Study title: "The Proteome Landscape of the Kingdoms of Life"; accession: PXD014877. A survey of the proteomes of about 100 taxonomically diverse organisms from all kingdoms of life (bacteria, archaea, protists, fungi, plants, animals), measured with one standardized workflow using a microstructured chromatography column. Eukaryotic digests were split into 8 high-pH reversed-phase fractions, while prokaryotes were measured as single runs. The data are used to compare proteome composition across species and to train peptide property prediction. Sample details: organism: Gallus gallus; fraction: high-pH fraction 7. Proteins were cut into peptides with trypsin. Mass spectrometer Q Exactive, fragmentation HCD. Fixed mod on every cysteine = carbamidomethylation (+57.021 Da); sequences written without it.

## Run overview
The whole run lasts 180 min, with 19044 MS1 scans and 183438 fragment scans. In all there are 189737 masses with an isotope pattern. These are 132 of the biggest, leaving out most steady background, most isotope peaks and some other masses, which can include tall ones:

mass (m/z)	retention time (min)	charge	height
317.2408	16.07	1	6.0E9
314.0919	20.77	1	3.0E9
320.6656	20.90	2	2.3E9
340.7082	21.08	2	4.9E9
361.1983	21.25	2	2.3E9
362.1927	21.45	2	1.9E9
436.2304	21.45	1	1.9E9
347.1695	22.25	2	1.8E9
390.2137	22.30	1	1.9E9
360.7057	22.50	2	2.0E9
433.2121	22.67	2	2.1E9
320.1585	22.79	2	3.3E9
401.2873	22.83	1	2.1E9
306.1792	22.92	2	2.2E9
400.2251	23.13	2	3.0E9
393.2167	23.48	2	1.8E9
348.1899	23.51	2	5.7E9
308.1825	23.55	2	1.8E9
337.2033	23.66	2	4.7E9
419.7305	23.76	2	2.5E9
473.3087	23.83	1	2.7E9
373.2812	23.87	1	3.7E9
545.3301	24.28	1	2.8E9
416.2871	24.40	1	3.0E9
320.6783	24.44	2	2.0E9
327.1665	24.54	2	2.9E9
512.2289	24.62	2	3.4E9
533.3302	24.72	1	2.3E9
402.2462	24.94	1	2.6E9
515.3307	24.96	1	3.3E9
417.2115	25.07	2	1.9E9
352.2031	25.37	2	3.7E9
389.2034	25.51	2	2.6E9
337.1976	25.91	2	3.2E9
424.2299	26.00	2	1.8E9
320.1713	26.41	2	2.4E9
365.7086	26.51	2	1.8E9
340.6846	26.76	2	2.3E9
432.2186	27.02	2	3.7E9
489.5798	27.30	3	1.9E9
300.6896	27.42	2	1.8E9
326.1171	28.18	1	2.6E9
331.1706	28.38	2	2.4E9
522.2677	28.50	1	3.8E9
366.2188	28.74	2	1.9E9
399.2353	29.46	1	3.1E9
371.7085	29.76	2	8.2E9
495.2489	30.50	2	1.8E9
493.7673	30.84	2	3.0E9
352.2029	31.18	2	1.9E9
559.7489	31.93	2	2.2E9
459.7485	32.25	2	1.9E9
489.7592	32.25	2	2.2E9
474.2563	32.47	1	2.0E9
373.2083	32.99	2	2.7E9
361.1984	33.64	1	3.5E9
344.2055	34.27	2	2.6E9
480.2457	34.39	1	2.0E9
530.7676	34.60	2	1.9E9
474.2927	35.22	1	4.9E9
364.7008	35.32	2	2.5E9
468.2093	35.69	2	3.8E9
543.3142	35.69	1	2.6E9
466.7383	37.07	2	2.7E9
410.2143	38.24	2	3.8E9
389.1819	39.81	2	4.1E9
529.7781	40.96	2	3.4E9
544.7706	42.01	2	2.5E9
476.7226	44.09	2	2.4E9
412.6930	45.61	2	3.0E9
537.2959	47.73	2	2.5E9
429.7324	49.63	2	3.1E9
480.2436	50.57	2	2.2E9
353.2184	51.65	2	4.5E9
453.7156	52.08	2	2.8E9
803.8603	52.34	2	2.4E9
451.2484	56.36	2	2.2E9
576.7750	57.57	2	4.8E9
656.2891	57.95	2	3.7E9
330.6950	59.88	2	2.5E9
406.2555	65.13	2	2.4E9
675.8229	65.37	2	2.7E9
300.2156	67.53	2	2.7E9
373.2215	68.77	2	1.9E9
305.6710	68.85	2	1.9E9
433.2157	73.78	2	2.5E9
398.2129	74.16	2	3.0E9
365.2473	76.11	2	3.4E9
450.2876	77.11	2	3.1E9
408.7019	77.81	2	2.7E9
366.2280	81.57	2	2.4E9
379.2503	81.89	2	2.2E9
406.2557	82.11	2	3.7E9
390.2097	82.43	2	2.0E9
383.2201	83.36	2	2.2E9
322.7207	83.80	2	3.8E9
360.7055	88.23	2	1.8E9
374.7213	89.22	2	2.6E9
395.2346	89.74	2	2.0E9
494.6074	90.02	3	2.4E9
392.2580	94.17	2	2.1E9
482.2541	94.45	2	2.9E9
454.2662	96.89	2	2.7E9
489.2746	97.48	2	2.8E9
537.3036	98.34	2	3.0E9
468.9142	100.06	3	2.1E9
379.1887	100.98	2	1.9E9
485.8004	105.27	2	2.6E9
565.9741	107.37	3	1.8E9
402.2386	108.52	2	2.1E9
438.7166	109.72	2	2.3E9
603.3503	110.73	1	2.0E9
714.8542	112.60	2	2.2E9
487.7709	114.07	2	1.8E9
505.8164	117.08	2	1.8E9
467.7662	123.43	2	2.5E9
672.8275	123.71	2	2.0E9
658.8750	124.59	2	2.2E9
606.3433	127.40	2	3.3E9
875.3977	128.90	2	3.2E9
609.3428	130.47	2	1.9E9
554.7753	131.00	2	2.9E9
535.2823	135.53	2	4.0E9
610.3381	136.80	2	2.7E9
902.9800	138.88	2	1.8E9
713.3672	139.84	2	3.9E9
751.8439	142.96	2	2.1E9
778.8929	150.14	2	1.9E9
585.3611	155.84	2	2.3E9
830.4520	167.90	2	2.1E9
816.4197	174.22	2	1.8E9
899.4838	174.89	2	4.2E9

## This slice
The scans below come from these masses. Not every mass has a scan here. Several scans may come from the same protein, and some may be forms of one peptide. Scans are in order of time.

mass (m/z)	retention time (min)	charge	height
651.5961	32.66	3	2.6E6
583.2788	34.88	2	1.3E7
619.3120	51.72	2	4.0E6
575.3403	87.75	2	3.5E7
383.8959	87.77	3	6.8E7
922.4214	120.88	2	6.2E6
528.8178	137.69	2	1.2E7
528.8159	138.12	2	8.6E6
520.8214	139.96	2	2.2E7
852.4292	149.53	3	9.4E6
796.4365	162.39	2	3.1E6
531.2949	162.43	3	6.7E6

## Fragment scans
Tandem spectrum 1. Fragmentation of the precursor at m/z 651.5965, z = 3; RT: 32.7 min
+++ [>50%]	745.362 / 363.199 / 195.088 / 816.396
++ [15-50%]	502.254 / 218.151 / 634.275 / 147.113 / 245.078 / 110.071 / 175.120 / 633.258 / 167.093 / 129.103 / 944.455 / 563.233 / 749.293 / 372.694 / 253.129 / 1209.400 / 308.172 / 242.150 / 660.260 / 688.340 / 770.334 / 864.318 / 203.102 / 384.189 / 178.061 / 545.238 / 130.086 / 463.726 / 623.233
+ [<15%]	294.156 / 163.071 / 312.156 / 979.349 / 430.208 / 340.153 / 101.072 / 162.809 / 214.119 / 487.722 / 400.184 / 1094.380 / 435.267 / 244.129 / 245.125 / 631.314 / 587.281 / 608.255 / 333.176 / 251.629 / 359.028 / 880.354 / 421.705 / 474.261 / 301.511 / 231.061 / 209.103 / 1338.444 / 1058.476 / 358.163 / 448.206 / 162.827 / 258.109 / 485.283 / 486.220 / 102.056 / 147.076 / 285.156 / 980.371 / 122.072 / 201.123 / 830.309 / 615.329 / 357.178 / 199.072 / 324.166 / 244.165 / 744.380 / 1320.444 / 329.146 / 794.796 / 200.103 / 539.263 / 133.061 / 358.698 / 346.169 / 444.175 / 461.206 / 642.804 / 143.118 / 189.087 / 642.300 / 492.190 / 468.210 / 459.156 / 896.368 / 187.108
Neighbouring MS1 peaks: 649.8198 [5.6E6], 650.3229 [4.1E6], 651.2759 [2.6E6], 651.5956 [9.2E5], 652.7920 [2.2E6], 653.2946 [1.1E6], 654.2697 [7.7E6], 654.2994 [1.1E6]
Top hit: GHVAHLEDDDDDADDDAK, near certain, 99%
From: Mitogen-activated protein kinase kinase kinase kinase (MAP4K3, A0A8V0YTR2)
Annotated peaks: 102.056 -> immonium E | 110.071 -> immonium H | 129.103 -> y1-H2O | 130.086 -> y1-NH3 | 147.113 -> y1 | 167.093 -> y3++ | 195.088 -> b2 | 201.123 -> y2-NH3 | 218.151 -> y2 | 251.629 -> b5++ | 294.156 -> b3 | 308.172 -> b6++ | 333.176 -> y3 | 340.153 -> internal-LED-H2O | 358.163 -> internal-LED | 372.694 -> b7++ | 430.208 -> b8++ | 448.206 -> y4 | 474.261 -> a5 | 487.722 -> b9++ | 502.254 -> b5 | 545.238 -> b10++ | 563.233 -> y5 | 615.329 -> b6 | 634.275 -> y6 | 660.260 -> b12++ | 744.380 -> b7 | 749.293 -> y7 | 794.796 -> y14++ | 830.309 -> y15++ | 864.318 -> y8 | 979.349 -> y9 | 1094.380 -> y10 | 1209.400 -> y11 | 1320.444 -> y12-H2O | 1338.444 -> y12

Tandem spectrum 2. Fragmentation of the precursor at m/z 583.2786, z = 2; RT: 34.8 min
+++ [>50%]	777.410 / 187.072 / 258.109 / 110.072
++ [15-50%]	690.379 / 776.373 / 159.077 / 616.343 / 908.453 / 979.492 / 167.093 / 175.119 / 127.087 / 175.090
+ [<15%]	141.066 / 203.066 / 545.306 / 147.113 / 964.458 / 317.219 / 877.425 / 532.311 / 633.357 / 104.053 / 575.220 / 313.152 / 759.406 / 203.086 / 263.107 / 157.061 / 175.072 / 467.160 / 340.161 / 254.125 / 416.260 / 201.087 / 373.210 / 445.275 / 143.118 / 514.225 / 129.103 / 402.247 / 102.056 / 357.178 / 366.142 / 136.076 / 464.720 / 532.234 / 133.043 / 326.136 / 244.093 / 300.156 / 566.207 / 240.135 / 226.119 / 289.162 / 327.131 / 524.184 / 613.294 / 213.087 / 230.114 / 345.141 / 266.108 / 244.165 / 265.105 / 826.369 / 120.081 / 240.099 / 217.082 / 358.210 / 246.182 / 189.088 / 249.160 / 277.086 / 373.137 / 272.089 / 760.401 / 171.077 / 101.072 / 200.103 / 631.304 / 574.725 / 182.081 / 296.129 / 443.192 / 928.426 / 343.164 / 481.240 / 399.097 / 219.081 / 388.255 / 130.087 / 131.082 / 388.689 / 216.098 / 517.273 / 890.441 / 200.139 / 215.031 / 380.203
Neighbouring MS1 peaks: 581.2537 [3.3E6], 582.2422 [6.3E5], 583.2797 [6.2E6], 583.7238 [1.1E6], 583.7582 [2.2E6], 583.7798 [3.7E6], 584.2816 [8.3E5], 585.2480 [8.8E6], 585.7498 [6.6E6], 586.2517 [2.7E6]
Top hit: GEAMSGTSGAAVK, near certain, 99%
From: RRM domain-containing protein (A0A8V0Z6I0)
Annotated peaks: 102.056 -> immonium E | 104.053 -> immonium M | 129.103 -> y1-H2O | 130.087 -> y1-NH3 | 147.113 -> y1 | 159.077 -> a2 | 171.077 -> internal-TS-H2O | 175.090 -> internal-AM-CO | 187.072 -> b2 | 189.088 -> internal-TS | 200.103 -> internal-GAA | 201.087 -> internal-EA | 203.086 -> internal-AM | 216.098 -> internal-SGA | 219.081 -> internal-MS | 230.114 -> a3 | 240.099 -> b3-H2O | 246.182 -> y2 | 258.109 -> b3 | 317.219 -> y3 | 380.203 -> y9-H2O++ | 388.255 -> y4 | 445.275 -> y5 | 481.240 -> y11-H2O++ | 532.311 -> y6 | 633.357 -> y7 | 690.379 -> y8 | 759.406 -> y9-H2O | 777.410 -> y9 | 890.441 -> y10-H2O | 908.453 -> y10 | 979.492 -> y11

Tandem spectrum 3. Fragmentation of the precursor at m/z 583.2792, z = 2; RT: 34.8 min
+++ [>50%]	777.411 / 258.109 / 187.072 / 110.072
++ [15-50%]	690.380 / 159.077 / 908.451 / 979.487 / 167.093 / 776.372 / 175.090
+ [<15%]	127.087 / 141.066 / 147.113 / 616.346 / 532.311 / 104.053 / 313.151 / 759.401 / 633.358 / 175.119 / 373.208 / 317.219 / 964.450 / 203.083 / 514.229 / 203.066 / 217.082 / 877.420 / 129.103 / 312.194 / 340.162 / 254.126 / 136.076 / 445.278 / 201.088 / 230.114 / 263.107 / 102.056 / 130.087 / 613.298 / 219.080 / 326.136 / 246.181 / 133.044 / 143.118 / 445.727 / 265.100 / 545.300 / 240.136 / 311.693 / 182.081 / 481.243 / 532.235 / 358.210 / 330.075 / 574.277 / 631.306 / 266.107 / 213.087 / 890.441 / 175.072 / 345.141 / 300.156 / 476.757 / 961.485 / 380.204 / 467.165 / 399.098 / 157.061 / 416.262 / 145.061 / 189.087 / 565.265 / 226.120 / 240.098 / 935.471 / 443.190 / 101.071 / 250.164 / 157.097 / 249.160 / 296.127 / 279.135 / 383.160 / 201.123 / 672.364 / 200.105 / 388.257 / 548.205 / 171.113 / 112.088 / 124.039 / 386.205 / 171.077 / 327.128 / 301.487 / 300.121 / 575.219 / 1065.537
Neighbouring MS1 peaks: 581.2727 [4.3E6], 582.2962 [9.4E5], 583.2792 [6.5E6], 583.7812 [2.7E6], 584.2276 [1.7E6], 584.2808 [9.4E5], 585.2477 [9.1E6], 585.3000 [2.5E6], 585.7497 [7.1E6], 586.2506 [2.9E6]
Same precursor as scan 2 and at about the same time. Recurring here: scan 2's y4, y5, y6, y7, y8, y9, y10 and y11.
Top hit: GEAMSGTSGAAVK, near certain, 99%
From: RRM domain-containing protein (A0A8V0Z6I0)
Annotated peaks: 102.056 -> immonium E | 104.053 -> immonium M | 129.103 -> y1-H2O | 130.087 -> y1-NH3 | 143.118 -> internal-AV-CO | 145.061 -> internal-SG | 147.113 -> y1 | 159.077 -> a2 | 171.077 -> internal-TS-H2O | 171.113 -> internal-AV | 187.072 -> b2 | 189.087 -> internal-TS | 200.105 -> internal-GAA | 201.088 -> internal-EA | 219.080 -> internal-MS | 230.114 -> a3 | 240.098 -> b3-H2O | 246.181 -> y2 | 258.109 -> b3 | 317.219 -> y3 | 380.204 -> y9-H2O++ | 388.257 -> y4 | 445.278 -> y5 | 445.727 -> y10-H2O++ | 481.243 -> y11-H2O++ | 532.311 -> y6 | 574.277 -> precursor-H2O++ | 633.358 -> y7 | 672.364 -> y8-H2O | 690.380 -> y8 | 759.401 -> y9-H2O | 777.411 -> y9 | 890.441 -> y10-H2O | 908.451 -> y10 | 961.485 -> y11-H2O | 979.487 -> y11

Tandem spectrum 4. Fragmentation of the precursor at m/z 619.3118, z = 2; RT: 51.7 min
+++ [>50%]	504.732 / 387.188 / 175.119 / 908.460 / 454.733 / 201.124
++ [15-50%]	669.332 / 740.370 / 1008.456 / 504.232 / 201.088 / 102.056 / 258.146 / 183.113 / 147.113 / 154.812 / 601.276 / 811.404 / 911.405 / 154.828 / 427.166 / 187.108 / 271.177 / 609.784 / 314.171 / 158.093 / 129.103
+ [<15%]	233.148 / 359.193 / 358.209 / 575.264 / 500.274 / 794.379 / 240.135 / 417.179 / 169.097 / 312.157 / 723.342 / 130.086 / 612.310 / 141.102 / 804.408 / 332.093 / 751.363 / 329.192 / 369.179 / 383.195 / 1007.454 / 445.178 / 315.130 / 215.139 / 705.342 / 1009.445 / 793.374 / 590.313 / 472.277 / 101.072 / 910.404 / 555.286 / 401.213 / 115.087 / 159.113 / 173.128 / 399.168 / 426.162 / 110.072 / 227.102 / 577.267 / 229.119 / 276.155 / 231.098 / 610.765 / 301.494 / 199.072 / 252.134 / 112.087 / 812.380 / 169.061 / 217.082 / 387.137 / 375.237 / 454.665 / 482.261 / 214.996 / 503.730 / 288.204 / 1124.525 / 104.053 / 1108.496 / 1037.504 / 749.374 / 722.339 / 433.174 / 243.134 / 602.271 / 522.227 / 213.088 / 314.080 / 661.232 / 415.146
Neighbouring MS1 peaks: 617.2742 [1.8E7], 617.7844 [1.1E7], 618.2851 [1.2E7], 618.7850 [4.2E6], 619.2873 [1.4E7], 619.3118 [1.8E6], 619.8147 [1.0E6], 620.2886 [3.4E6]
Top hit: LSEPAAGGPEGPR, near certain, 99%
From: Golgi-resident adenosine 3',5'-bisphosphate 3'-phosphatase (IMPAD1, A0A8V0XGI1)
Annotated peaks: 102.056 -> immonium E | 112.087 -> immonium R-NH3 | 158.093 -> y1-NH3 | 173.128 -> a2 | 175.119 -> y1 | 183.113 -> b2-H2O | 201.124 -> b2 | 240.135 -> internal-PAA | 312.157 -> b3-H2O | 329.192 -> y3 | 369.179 -> internal-EPAA | 454.733 -> y10++ | 555.286 -> y5 | 612.310 -> y6 | 669.332 -> y7 | 723.342 -> y8-NH3 | 740.370 -> y8 | 794.379 -> y9-NH3 | 811.404 -> y9 | 908.460 -> y10 | 1037.504 -> y11 | 1124.525 -> y12

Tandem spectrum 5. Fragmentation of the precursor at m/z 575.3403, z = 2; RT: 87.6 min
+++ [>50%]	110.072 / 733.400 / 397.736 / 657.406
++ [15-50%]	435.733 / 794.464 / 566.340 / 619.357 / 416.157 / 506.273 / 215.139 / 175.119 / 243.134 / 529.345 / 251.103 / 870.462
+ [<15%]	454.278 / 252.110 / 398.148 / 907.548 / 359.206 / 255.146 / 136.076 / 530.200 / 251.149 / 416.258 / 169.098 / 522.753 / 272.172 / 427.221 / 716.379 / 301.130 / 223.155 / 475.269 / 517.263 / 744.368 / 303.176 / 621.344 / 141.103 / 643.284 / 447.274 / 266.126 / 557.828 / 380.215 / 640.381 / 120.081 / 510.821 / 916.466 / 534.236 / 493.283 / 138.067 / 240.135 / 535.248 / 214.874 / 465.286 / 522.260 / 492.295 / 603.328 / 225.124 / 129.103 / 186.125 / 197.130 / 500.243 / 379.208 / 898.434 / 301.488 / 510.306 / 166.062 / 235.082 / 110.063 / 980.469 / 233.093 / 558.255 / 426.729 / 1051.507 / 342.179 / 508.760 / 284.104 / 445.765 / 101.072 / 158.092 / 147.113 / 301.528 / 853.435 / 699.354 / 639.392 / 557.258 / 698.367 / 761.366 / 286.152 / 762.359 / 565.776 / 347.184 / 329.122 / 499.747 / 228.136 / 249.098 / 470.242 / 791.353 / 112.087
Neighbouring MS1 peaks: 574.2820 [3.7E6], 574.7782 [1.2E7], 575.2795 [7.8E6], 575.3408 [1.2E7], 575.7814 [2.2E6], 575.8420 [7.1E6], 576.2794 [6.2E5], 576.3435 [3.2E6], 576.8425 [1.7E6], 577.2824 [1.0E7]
Top hit: ELLHQIIQR, near certain, 99%
From: Tumor necrosis factor alpha-induced protein 8 (TNFAIP8, Q5ZI78)
Annotated peaks: 101.072 -> immonium Q | 110.072 -> immonium H | 112.087 -> immonium R-NH3 | 158.092 -> y1-NH3 | 175.119 -> y1 | 215.139 -> a2 | 223.155 -> internal-LH-CO | 225.124 -> b2-H2O | 243.134 -> b2 | 251.149 -> internal-LH | 266.126 -> internal-HQ | 286.152 -> y2-NH3 | 303.176 -> y2 | 379.208 -> internal-LHQ | 397.736 -> y6++ | 416.258 -> y3 | 445.765 -> y7-NH3++ | 454.278 -> y7++ | 465.286 -> a4 | 475.269 -> b4-H2O | 492.295 -> internal-LLHQ | 493.283 -> b4 | 510.821 -> y8++ | 529.345 -> y4 | 566.340 -> precursor-H2O++ | 603.328 -> b5-H2O | 640.381 -> y5-NH3 | 657.406 -> y5 | 794.464 -> y6 | 907.548 -> y7

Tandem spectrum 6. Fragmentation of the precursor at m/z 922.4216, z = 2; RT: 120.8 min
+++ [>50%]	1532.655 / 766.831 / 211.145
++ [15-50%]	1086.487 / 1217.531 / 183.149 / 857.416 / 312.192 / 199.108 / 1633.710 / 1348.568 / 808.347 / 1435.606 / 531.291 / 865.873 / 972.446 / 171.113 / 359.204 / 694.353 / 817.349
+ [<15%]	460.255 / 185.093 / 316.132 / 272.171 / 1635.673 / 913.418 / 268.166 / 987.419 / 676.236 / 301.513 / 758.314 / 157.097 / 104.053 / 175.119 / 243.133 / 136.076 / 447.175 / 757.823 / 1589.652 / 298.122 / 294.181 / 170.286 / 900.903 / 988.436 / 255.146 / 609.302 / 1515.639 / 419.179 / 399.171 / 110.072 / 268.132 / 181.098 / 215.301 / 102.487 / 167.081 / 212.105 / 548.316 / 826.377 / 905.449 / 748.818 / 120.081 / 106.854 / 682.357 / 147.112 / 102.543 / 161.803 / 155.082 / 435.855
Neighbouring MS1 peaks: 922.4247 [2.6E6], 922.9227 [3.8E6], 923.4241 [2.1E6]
Top hit: LPTPSMMNDYYATSPR, near certain, 99%
From: RRM domain-containing protein (A0A8V0Z6I0)
Annotated peaks: 104.053 -> immonium M | 136.076 -> immonium Y | 157.097 -> internal-PS-CO | 167.081 -> internal-PS-H2O | 171.113 -> internal-PT-CO | 175.119 -> y1 | 181.098 -> internal-PT-H2O | 183.149 -> a2 | 185.093 -> internal-PS | 199.108 -> internal-PT | 211.145 -> b2 | 255.146 -> y2-NH3 | 272.171 -> y2 | 294.181 -> b3-H2O | 298.122 -> internal-PSM-H2O | 312.192 -> b3 | 316.132 -> internal-PSM | 359.204 -> y3 | 447.175 -> internal-PSMM | 460.255 -> y4 | 531.291 -> y5 | 609.302 -> b6-H2O | 694.353 -> y6 | 757.823 -> y13-H2O++ | 758.314 -> y13-NH3++ | 766.831 -> y13++ | 808.347 -> y14-H2O++ | 817.349 -> y14++ | 857.416 -> y7 | 865.873 -> y15++ | 913.418 -> precursor-H2O++ | 972.446 -> y8 | 987.419 -> b9 | 1086.487 -> y9 | 1217.531 -> y10 | 1348.568 -> y11 | 1435.606 -> y12 | 1515.639 -> y13-NH3 | 1532.655 -> y13 | 1633.710 -> y14

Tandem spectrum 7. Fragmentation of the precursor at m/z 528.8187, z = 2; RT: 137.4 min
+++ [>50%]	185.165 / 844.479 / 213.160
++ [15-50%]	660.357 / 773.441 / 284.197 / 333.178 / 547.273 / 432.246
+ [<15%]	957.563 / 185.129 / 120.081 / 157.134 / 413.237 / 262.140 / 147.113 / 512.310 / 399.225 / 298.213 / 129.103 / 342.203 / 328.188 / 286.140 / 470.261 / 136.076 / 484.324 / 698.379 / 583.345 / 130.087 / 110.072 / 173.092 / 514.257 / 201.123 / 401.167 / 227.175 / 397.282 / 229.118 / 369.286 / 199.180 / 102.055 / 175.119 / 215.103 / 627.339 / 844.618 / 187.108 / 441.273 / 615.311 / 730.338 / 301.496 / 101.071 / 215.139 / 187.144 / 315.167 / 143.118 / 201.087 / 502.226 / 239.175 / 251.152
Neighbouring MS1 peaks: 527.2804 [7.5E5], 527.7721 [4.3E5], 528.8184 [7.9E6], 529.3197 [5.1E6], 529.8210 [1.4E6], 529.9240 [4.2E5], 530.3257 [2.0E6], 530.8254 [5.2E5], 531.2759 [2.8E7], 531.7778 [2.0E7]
Top hit: VLALLDVADK, near certain, 99%
From: Golgi-resident adenosine 3',5'-bisphosphate 3'-phosphatase (IMPAD1, A0A8V0XGI1)
Annotated peaks: 129.103 -> y1-H2O | 130.087 -> y1-NH3 | 147.113 -> y1 | 157.134 -> internal-LA-CO | 185.129 -> internal-LA | 185.165 -> a2 | 187.108 -> internal-DV-CO | 199.180 -> internal-LL-CO | 201.123 -> internal-LD-CO | 213.160 -> b2 | 215.103 -> internal-DV | 227.175 -> internal-LL | 229.118 -> internal-LD | 262.140 -> y2 | 284.197 -> b3 | 286.140 -> internal-DVA | 298.213 -> internal-LAL | 315.167 -> y3-H2O | 328.188 -> internal-LDV | 333.178 -> y3 | 342.203 -> internal-LLD | 369.286 -> a4 | 397.282 -> b4 | 399.225 -> internal-LDVA | 401.167 -> internal-DVAD | 413.237 -> internal-ALLD | 432.246 -> y4 | 441.273 -> internal-LLDV | 547.273 -> y5 | 660.357 -> y6 | 773.441 -> y7 | 844.479 -> y8 | 957.563 -> y9

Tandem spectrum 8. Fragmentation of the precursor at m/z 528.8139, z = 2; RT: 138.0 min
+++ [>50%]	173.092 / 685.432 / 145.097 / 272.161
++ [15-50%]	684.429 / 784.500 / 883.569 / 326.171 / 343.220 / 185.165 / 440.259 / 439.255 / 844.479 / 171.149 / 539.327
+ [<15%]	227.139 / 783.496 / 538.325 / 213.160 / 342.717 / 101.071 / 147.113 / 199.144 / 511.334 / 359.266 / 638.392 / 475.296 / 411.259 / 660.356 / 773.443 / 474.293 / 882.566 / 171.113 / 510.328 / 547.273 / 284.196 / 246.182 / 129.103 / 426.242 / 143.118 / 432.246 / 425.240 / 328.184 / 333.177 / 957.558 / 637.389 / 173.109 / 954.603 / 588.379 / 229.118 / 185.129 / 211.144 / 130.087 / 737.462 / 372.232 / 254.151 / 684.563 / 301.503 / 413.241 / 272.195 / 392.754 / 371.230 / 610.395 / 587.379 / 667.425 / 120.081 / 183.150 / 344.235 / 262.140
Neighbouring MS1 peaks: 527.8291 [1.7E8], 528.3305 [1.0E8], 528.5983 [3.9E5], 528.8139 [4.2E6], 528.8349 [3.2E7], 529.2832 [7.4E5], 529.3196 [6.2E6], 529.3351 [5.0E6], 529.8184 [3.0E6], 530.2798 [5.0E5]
Same precursor as scan 7. Shared peaks include scan 7's y2, y3, y4, y5, y6, y7, y8 and y9.
Top hit: VLALLDVADK, likely, 80%; VIALEGDIVK, long shot, 10%
The fragments do not clearly separate these candidates.
From: Golgi-resident adenosine 3',5'-bisphosphate 3'-phosphatase (IMPAD1, A0A8V0XGI1), if the peptide is right
Annotated peaks (first sequence): 129.103 -> y1-H2O | 130.087 -> y1-NH3 | 147.113 -> y1 | 185.165 -> a2 | 213.160 -> b2 | 262.140 -> y2 | 284.196 -> b3 | 333.177 -> y3 | 432.246 -> y4 | 547.273 -> y5 | 660.356 -> y6 | 773.443 -> y7 | 844.479 -> y8 | 957.558 -> y9

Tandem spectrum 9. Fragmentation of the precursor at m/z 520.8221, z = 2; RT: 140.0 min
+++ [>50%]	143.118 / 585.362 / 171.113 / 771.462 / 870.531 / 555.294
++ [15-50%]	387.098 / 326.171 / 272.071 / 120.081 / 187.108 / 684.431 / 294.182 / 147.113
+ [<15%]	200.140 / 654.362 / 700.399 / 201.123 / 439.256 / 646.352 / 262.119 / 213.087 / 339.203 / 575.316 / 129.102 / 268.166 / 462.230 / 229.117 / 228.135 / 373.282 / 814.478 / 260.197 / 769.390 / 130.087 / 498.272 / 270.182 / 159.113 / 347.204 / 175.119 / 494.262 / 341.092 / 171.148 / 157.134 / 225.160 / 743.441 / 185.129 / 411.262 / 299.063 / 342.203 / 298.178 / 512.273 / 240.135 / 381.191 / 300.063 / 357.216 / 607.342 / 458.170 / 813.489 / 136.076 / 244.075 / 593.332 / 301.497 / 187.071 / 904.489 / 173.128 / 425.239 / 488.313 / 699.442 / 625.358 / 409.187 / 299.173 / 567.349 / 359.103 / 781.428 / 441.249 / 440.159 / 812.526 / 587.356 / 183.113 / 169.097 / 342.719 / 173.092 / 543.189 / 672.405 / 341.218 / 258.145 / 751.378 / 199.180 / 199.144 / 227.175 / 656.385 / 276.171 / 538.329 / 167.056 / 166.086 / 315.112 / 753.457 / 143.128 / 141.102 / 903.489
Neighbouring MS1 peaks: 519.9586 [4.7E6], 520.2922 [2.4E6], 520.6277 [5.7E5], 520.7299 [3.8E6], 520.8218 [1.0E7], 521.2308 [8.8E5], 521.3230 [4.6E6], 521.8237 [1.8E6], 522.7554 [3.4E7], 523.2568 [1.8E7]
Top hit: AVVSVPDILK, near certain, 99%
From: RRM domain-containing protein (A0A8V0Z6I0)
Annotated peaks: 129.102 -> y1-H2O | 130.087 -> y1-NH3 | 143.118 -> a2 | 147.113 -> y1 | 159.113 -> internal-VS-CO | 169.097 -> internal-VS-H2O | 171.113 -> b2 | 171.148 -> internal-VV-CO | 187.108 -> internal-VS | 199.144 -> internal-VV | 199.180 -> internal-IL-CO | 201.123 -> internal-DI-CO | 213.087 -> internal-PD | 227.175 -> internal-IL | 229.117 -> internal-DI | 260.197 -> y2 | 270.182 -> b3 | 326.171 -> internal-PDI | 339.203 -> b4-H2O | 342.203 -> internal-DIL | 342.719 -> y6++ | 357.216 -> b4 | 373.282 -> y3 | 425.239 -> internal-VPDI | 439.256 -> internal-PDIL | 488.313 -> y4 | 567.349 -> y5-H2O | 585.362 -> y5 | 684.431 -> y6 | 753.457 -> y7-H2O | 771.462 -> y7 | 870.531 -> y8

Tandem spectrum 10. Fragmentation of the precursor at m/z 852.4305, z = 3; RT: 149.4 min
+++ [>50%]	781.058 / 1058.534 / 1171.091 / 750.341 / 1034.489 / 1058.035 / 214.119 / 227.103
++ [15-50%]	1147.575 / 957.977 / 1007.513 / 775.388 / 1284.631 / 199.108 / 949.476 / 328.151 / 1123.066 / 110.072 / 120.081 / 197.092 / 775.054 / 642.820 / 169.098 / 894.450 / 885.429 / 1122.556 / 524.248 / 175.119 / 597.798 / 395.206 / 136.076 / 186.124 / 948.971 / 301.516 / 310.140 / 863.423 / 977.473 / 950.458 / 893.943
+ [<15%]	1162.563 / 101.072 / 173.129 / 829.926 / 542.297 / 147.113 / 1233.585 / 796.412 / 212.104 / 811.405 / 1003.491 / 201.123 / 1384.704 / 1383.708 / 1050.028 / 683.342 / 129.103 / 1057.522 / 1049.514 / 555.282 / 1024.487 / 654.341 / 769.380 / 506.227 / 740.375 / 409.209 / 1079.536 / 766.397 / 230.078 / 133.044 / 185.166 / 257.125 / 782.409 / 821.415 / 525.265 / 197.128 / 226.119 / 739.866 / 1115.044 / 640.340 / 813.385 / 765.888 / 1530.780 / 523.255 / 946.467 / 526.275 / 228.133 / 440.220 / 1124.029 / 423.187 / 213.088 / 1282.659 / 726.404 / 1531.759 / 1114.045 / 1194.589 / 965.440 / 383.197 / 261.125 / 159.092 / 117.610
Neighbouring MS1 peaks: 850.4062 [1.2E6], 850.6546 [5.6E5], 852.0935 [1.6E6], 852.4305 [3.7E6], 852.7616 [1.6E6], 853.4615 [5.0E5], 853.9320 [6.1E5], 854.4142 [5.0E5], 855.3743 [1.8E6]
Top hit: VNPETVQQQFVHLGNLPEEGYR with an M+1 precursor, near certain, 99%
From: RRM domain-containing protein (A0A8V0Z6I0)
Annotated peaks: 101.072 -> immonium Q | 110.072 -> immonium H | 120.081 -> immonium F | 136.076 -> immonium Y | 173.129 -> internal-TV-CO | 175.119 -> y1 | 186.124 -> a2 | 197.092 -> b2-NH3 | 199.108 -> internal-PE-CO | 201.123 -> internal-TV | 212.104 -> internal-NP | 214.119 -> b2 | 227.103 -> internal-PE | 228.133 -> internal-VQ | 257.125 -> internal-QQ | 310.140 -> internal-PET-H2O | 328.151 -> internal-PET | 395.206 -> y3 | 423.187 -> b4-NH3 | 440.220 -> b4 | 506.227 -> y4-H2O | 523.255 -> b5-H2O | 524.248 -> y4 | 555.282 -> internal-PETVQ | 640.340 -> b6 | 642.820 -> y11++ | 683.342 -> y12-H2O++ | 750.341 -> y6 | 765.888 -> y13++ | 766.397 -> y13++ iso1 | 781.058 -> y20+++ | 821.415 -> y14-NH3++ | 829.926 -> y14++ | 863.423 -> y7 | 885.429 -> y15-NH3++ | 893.943 -> y15++ | 894.450 -> b16-NH3++ | 948.971 -> y16-H2O++ | 949.476 -> y16-NH3++ | 957.977 -> y16++ | 977.473 -> y8 | 1007.513 -> y17++ | 1034.489 -> y9 | 1049.514 -> y18-NH3++ | 1058.035 -> y18++ | 1058.534 -> y18++ iso1 | 1114.045 -> y19-NH3++ | 1122.556 -> y19++ | 1123.066 -> y19++ iso1 | 1147.575 -> y10 | 1162.563 -> y20-NH3++ | 1171.091 -> y20++ | 1284.631 -> y11 | 1383.708 -> y12 | 1384.704 -> y12 iso1 | 1530.780 -> y13

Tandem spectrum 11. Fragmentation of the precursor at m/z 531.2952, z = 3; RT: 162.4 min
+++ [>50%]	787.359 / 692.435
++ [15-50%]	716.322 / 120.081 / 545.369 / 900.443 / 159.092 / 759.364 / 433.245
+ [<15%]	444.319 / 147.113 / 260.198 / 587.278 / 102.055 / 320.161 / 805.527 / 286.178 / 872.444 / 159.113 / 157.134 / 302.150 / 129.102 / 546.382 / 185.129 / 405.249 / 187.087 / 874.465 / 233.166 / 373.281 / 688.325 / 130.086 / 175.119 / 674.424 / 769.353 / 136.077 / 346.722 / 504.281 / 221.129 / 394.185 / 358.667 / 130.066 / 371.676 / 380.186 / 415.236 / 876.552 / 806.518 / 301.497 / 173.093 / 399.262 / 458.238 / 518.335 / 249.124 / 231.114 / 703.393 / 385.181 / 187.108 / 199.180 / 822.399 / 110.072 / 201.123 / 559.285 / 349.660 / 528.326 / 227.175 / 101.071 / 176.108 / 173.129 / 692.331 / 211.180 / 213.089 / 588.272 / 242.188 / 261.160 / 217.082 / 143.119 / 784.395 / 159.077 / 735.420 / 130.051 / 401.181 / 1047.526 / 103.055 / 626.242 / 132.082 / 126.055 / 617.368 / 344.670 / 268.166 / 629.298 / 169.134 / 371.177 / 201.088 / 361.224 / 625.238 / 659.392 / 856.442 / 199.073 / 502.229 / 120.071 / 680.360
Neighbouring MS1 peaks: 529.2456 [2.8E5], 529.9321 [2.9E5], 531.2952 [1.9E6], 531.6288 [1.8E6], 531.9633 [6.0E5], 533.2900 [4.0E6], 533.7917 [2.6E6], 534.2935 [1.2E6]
Top hit: SVRDEEAIFTALIK, near certain, 99%
From: RRM domain-containing protein (A0A8V0Z6I0)
Annotated peaks: 102.055 -> immonium E | 120.081 -> immonium F | 129.102 -> y1-H2O | 130.086 -> y1-NH3 | 147.113 -> y1 | 157.134 -> internal-AI-CO | 159.113 -> a2 | 173.093 -> internal-TA | 185.129 -> internal-AI | 187.108 -> b2 | 199.180 -> internal-LI-CO | 201.088 -> internal-EA | 221.129 -> internal-FT-CO | 227.175 -> internal-LI | 231.114 -> internal-FT-H2O | 233.166 -> internal-IF-CO | 242.188 -> y2-H2O | 249.124 -> internal-FT | 260.198 -> y2 | 261.160 -> internal-IF | 268.166 -> internal-TAL-H2O | 286.178 -> internal-TAL | 302.150 -> internal-FTA-H2O | 320.161 -> internal-FTA | 346.722 -> y6++ | 349.660 -> b6-H2O++ | 358.667 -> b6++ | 373.281 -> y3 | 385.181 -> b7-H2O++ | 394.185 -> b7++ | 399.262 -> internal-TALI | 401.181 -> internal-RDE | 433.245 -> internal-AIFT | 444.319 -> y4 | 458.238 -> b4 | 545.369 -> y5 | 559.285 -> a5 | 587.278 -> b5 | 674.424 -> y6-H2O | 688.325 -> a6 | 692.435 -> y6 | 703.393 -> y12++ | 716.322 -> b6 | 759.364 -> a7 | 769.353 -> b7-H2O | 787.359 -> b7 | 805.527 -> y7 | 872.444 -> a8 | 876.552 -> y8 | 900.443 -> b8

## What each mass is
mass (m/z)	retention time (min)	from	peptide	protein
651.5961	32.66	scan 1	GHVAHLEDDDDDADDDAK	MAP4K3
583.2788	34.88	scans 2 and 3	GEAMSGTSGAAVK	RRM domain-containing protein (A0A8V0Z6I0)
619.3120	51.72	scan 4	LSEPAAGGPEGPR	IMPAD1
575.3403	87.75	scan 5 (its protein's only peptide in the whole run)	ELLHQIIQR	TNFAIP8 (rests on one peptide)
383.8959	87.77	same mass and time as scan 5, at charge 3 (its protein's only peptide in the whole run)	ELLHQIIQR	TNFAIP8 (rests on one peptide)
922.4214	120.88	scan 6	LPTPSMMNDYYATSPR	RRM domain-containing protein (A0A8V0Z6I0)
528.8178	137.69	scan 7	VLALLDVADK	IMPAD1
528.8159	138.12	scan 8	VLALLDVADK (uncertain)	IMPAD1, if the peptide is right
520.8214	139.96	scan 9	AVVSVPDILK	RRM domain-containing protein (A0A8V0Z6I0)
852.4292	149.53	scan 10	VNPETVQQQFVHLGNLPEEGYR with an M+1 precursor	RRM domain-containing protein (A0A8V0Z6I0)
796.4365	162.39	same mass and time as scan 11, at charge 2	SVRDEEAIFTALIK	RRM domain-containing protein (A0A8V0Z6I0)
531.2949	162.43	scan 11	SVRDEEAIFTALIK	RRM domain-containing protein (A0A8V0Z6I0)

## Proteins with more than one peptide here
- Scans 2, 3, 6, 9, 10 and 11: 5 peptides of RRM domain-containing protein (A0A8V0Z6I0). These scans cover residues 187-199, 371-386, 862-875, 881-902 and 1165-1174 of its 1625 residues.
- Scans 4 and 7: 2 peptides of Golgi-resident adenosine 3',5'-bisphosphate 3'-phosphatase (IMPAD1, A0A8V0XGI1). These scans cover residues 41-53 and 267-276 of its 353 residues. Scan 8 may belong here too.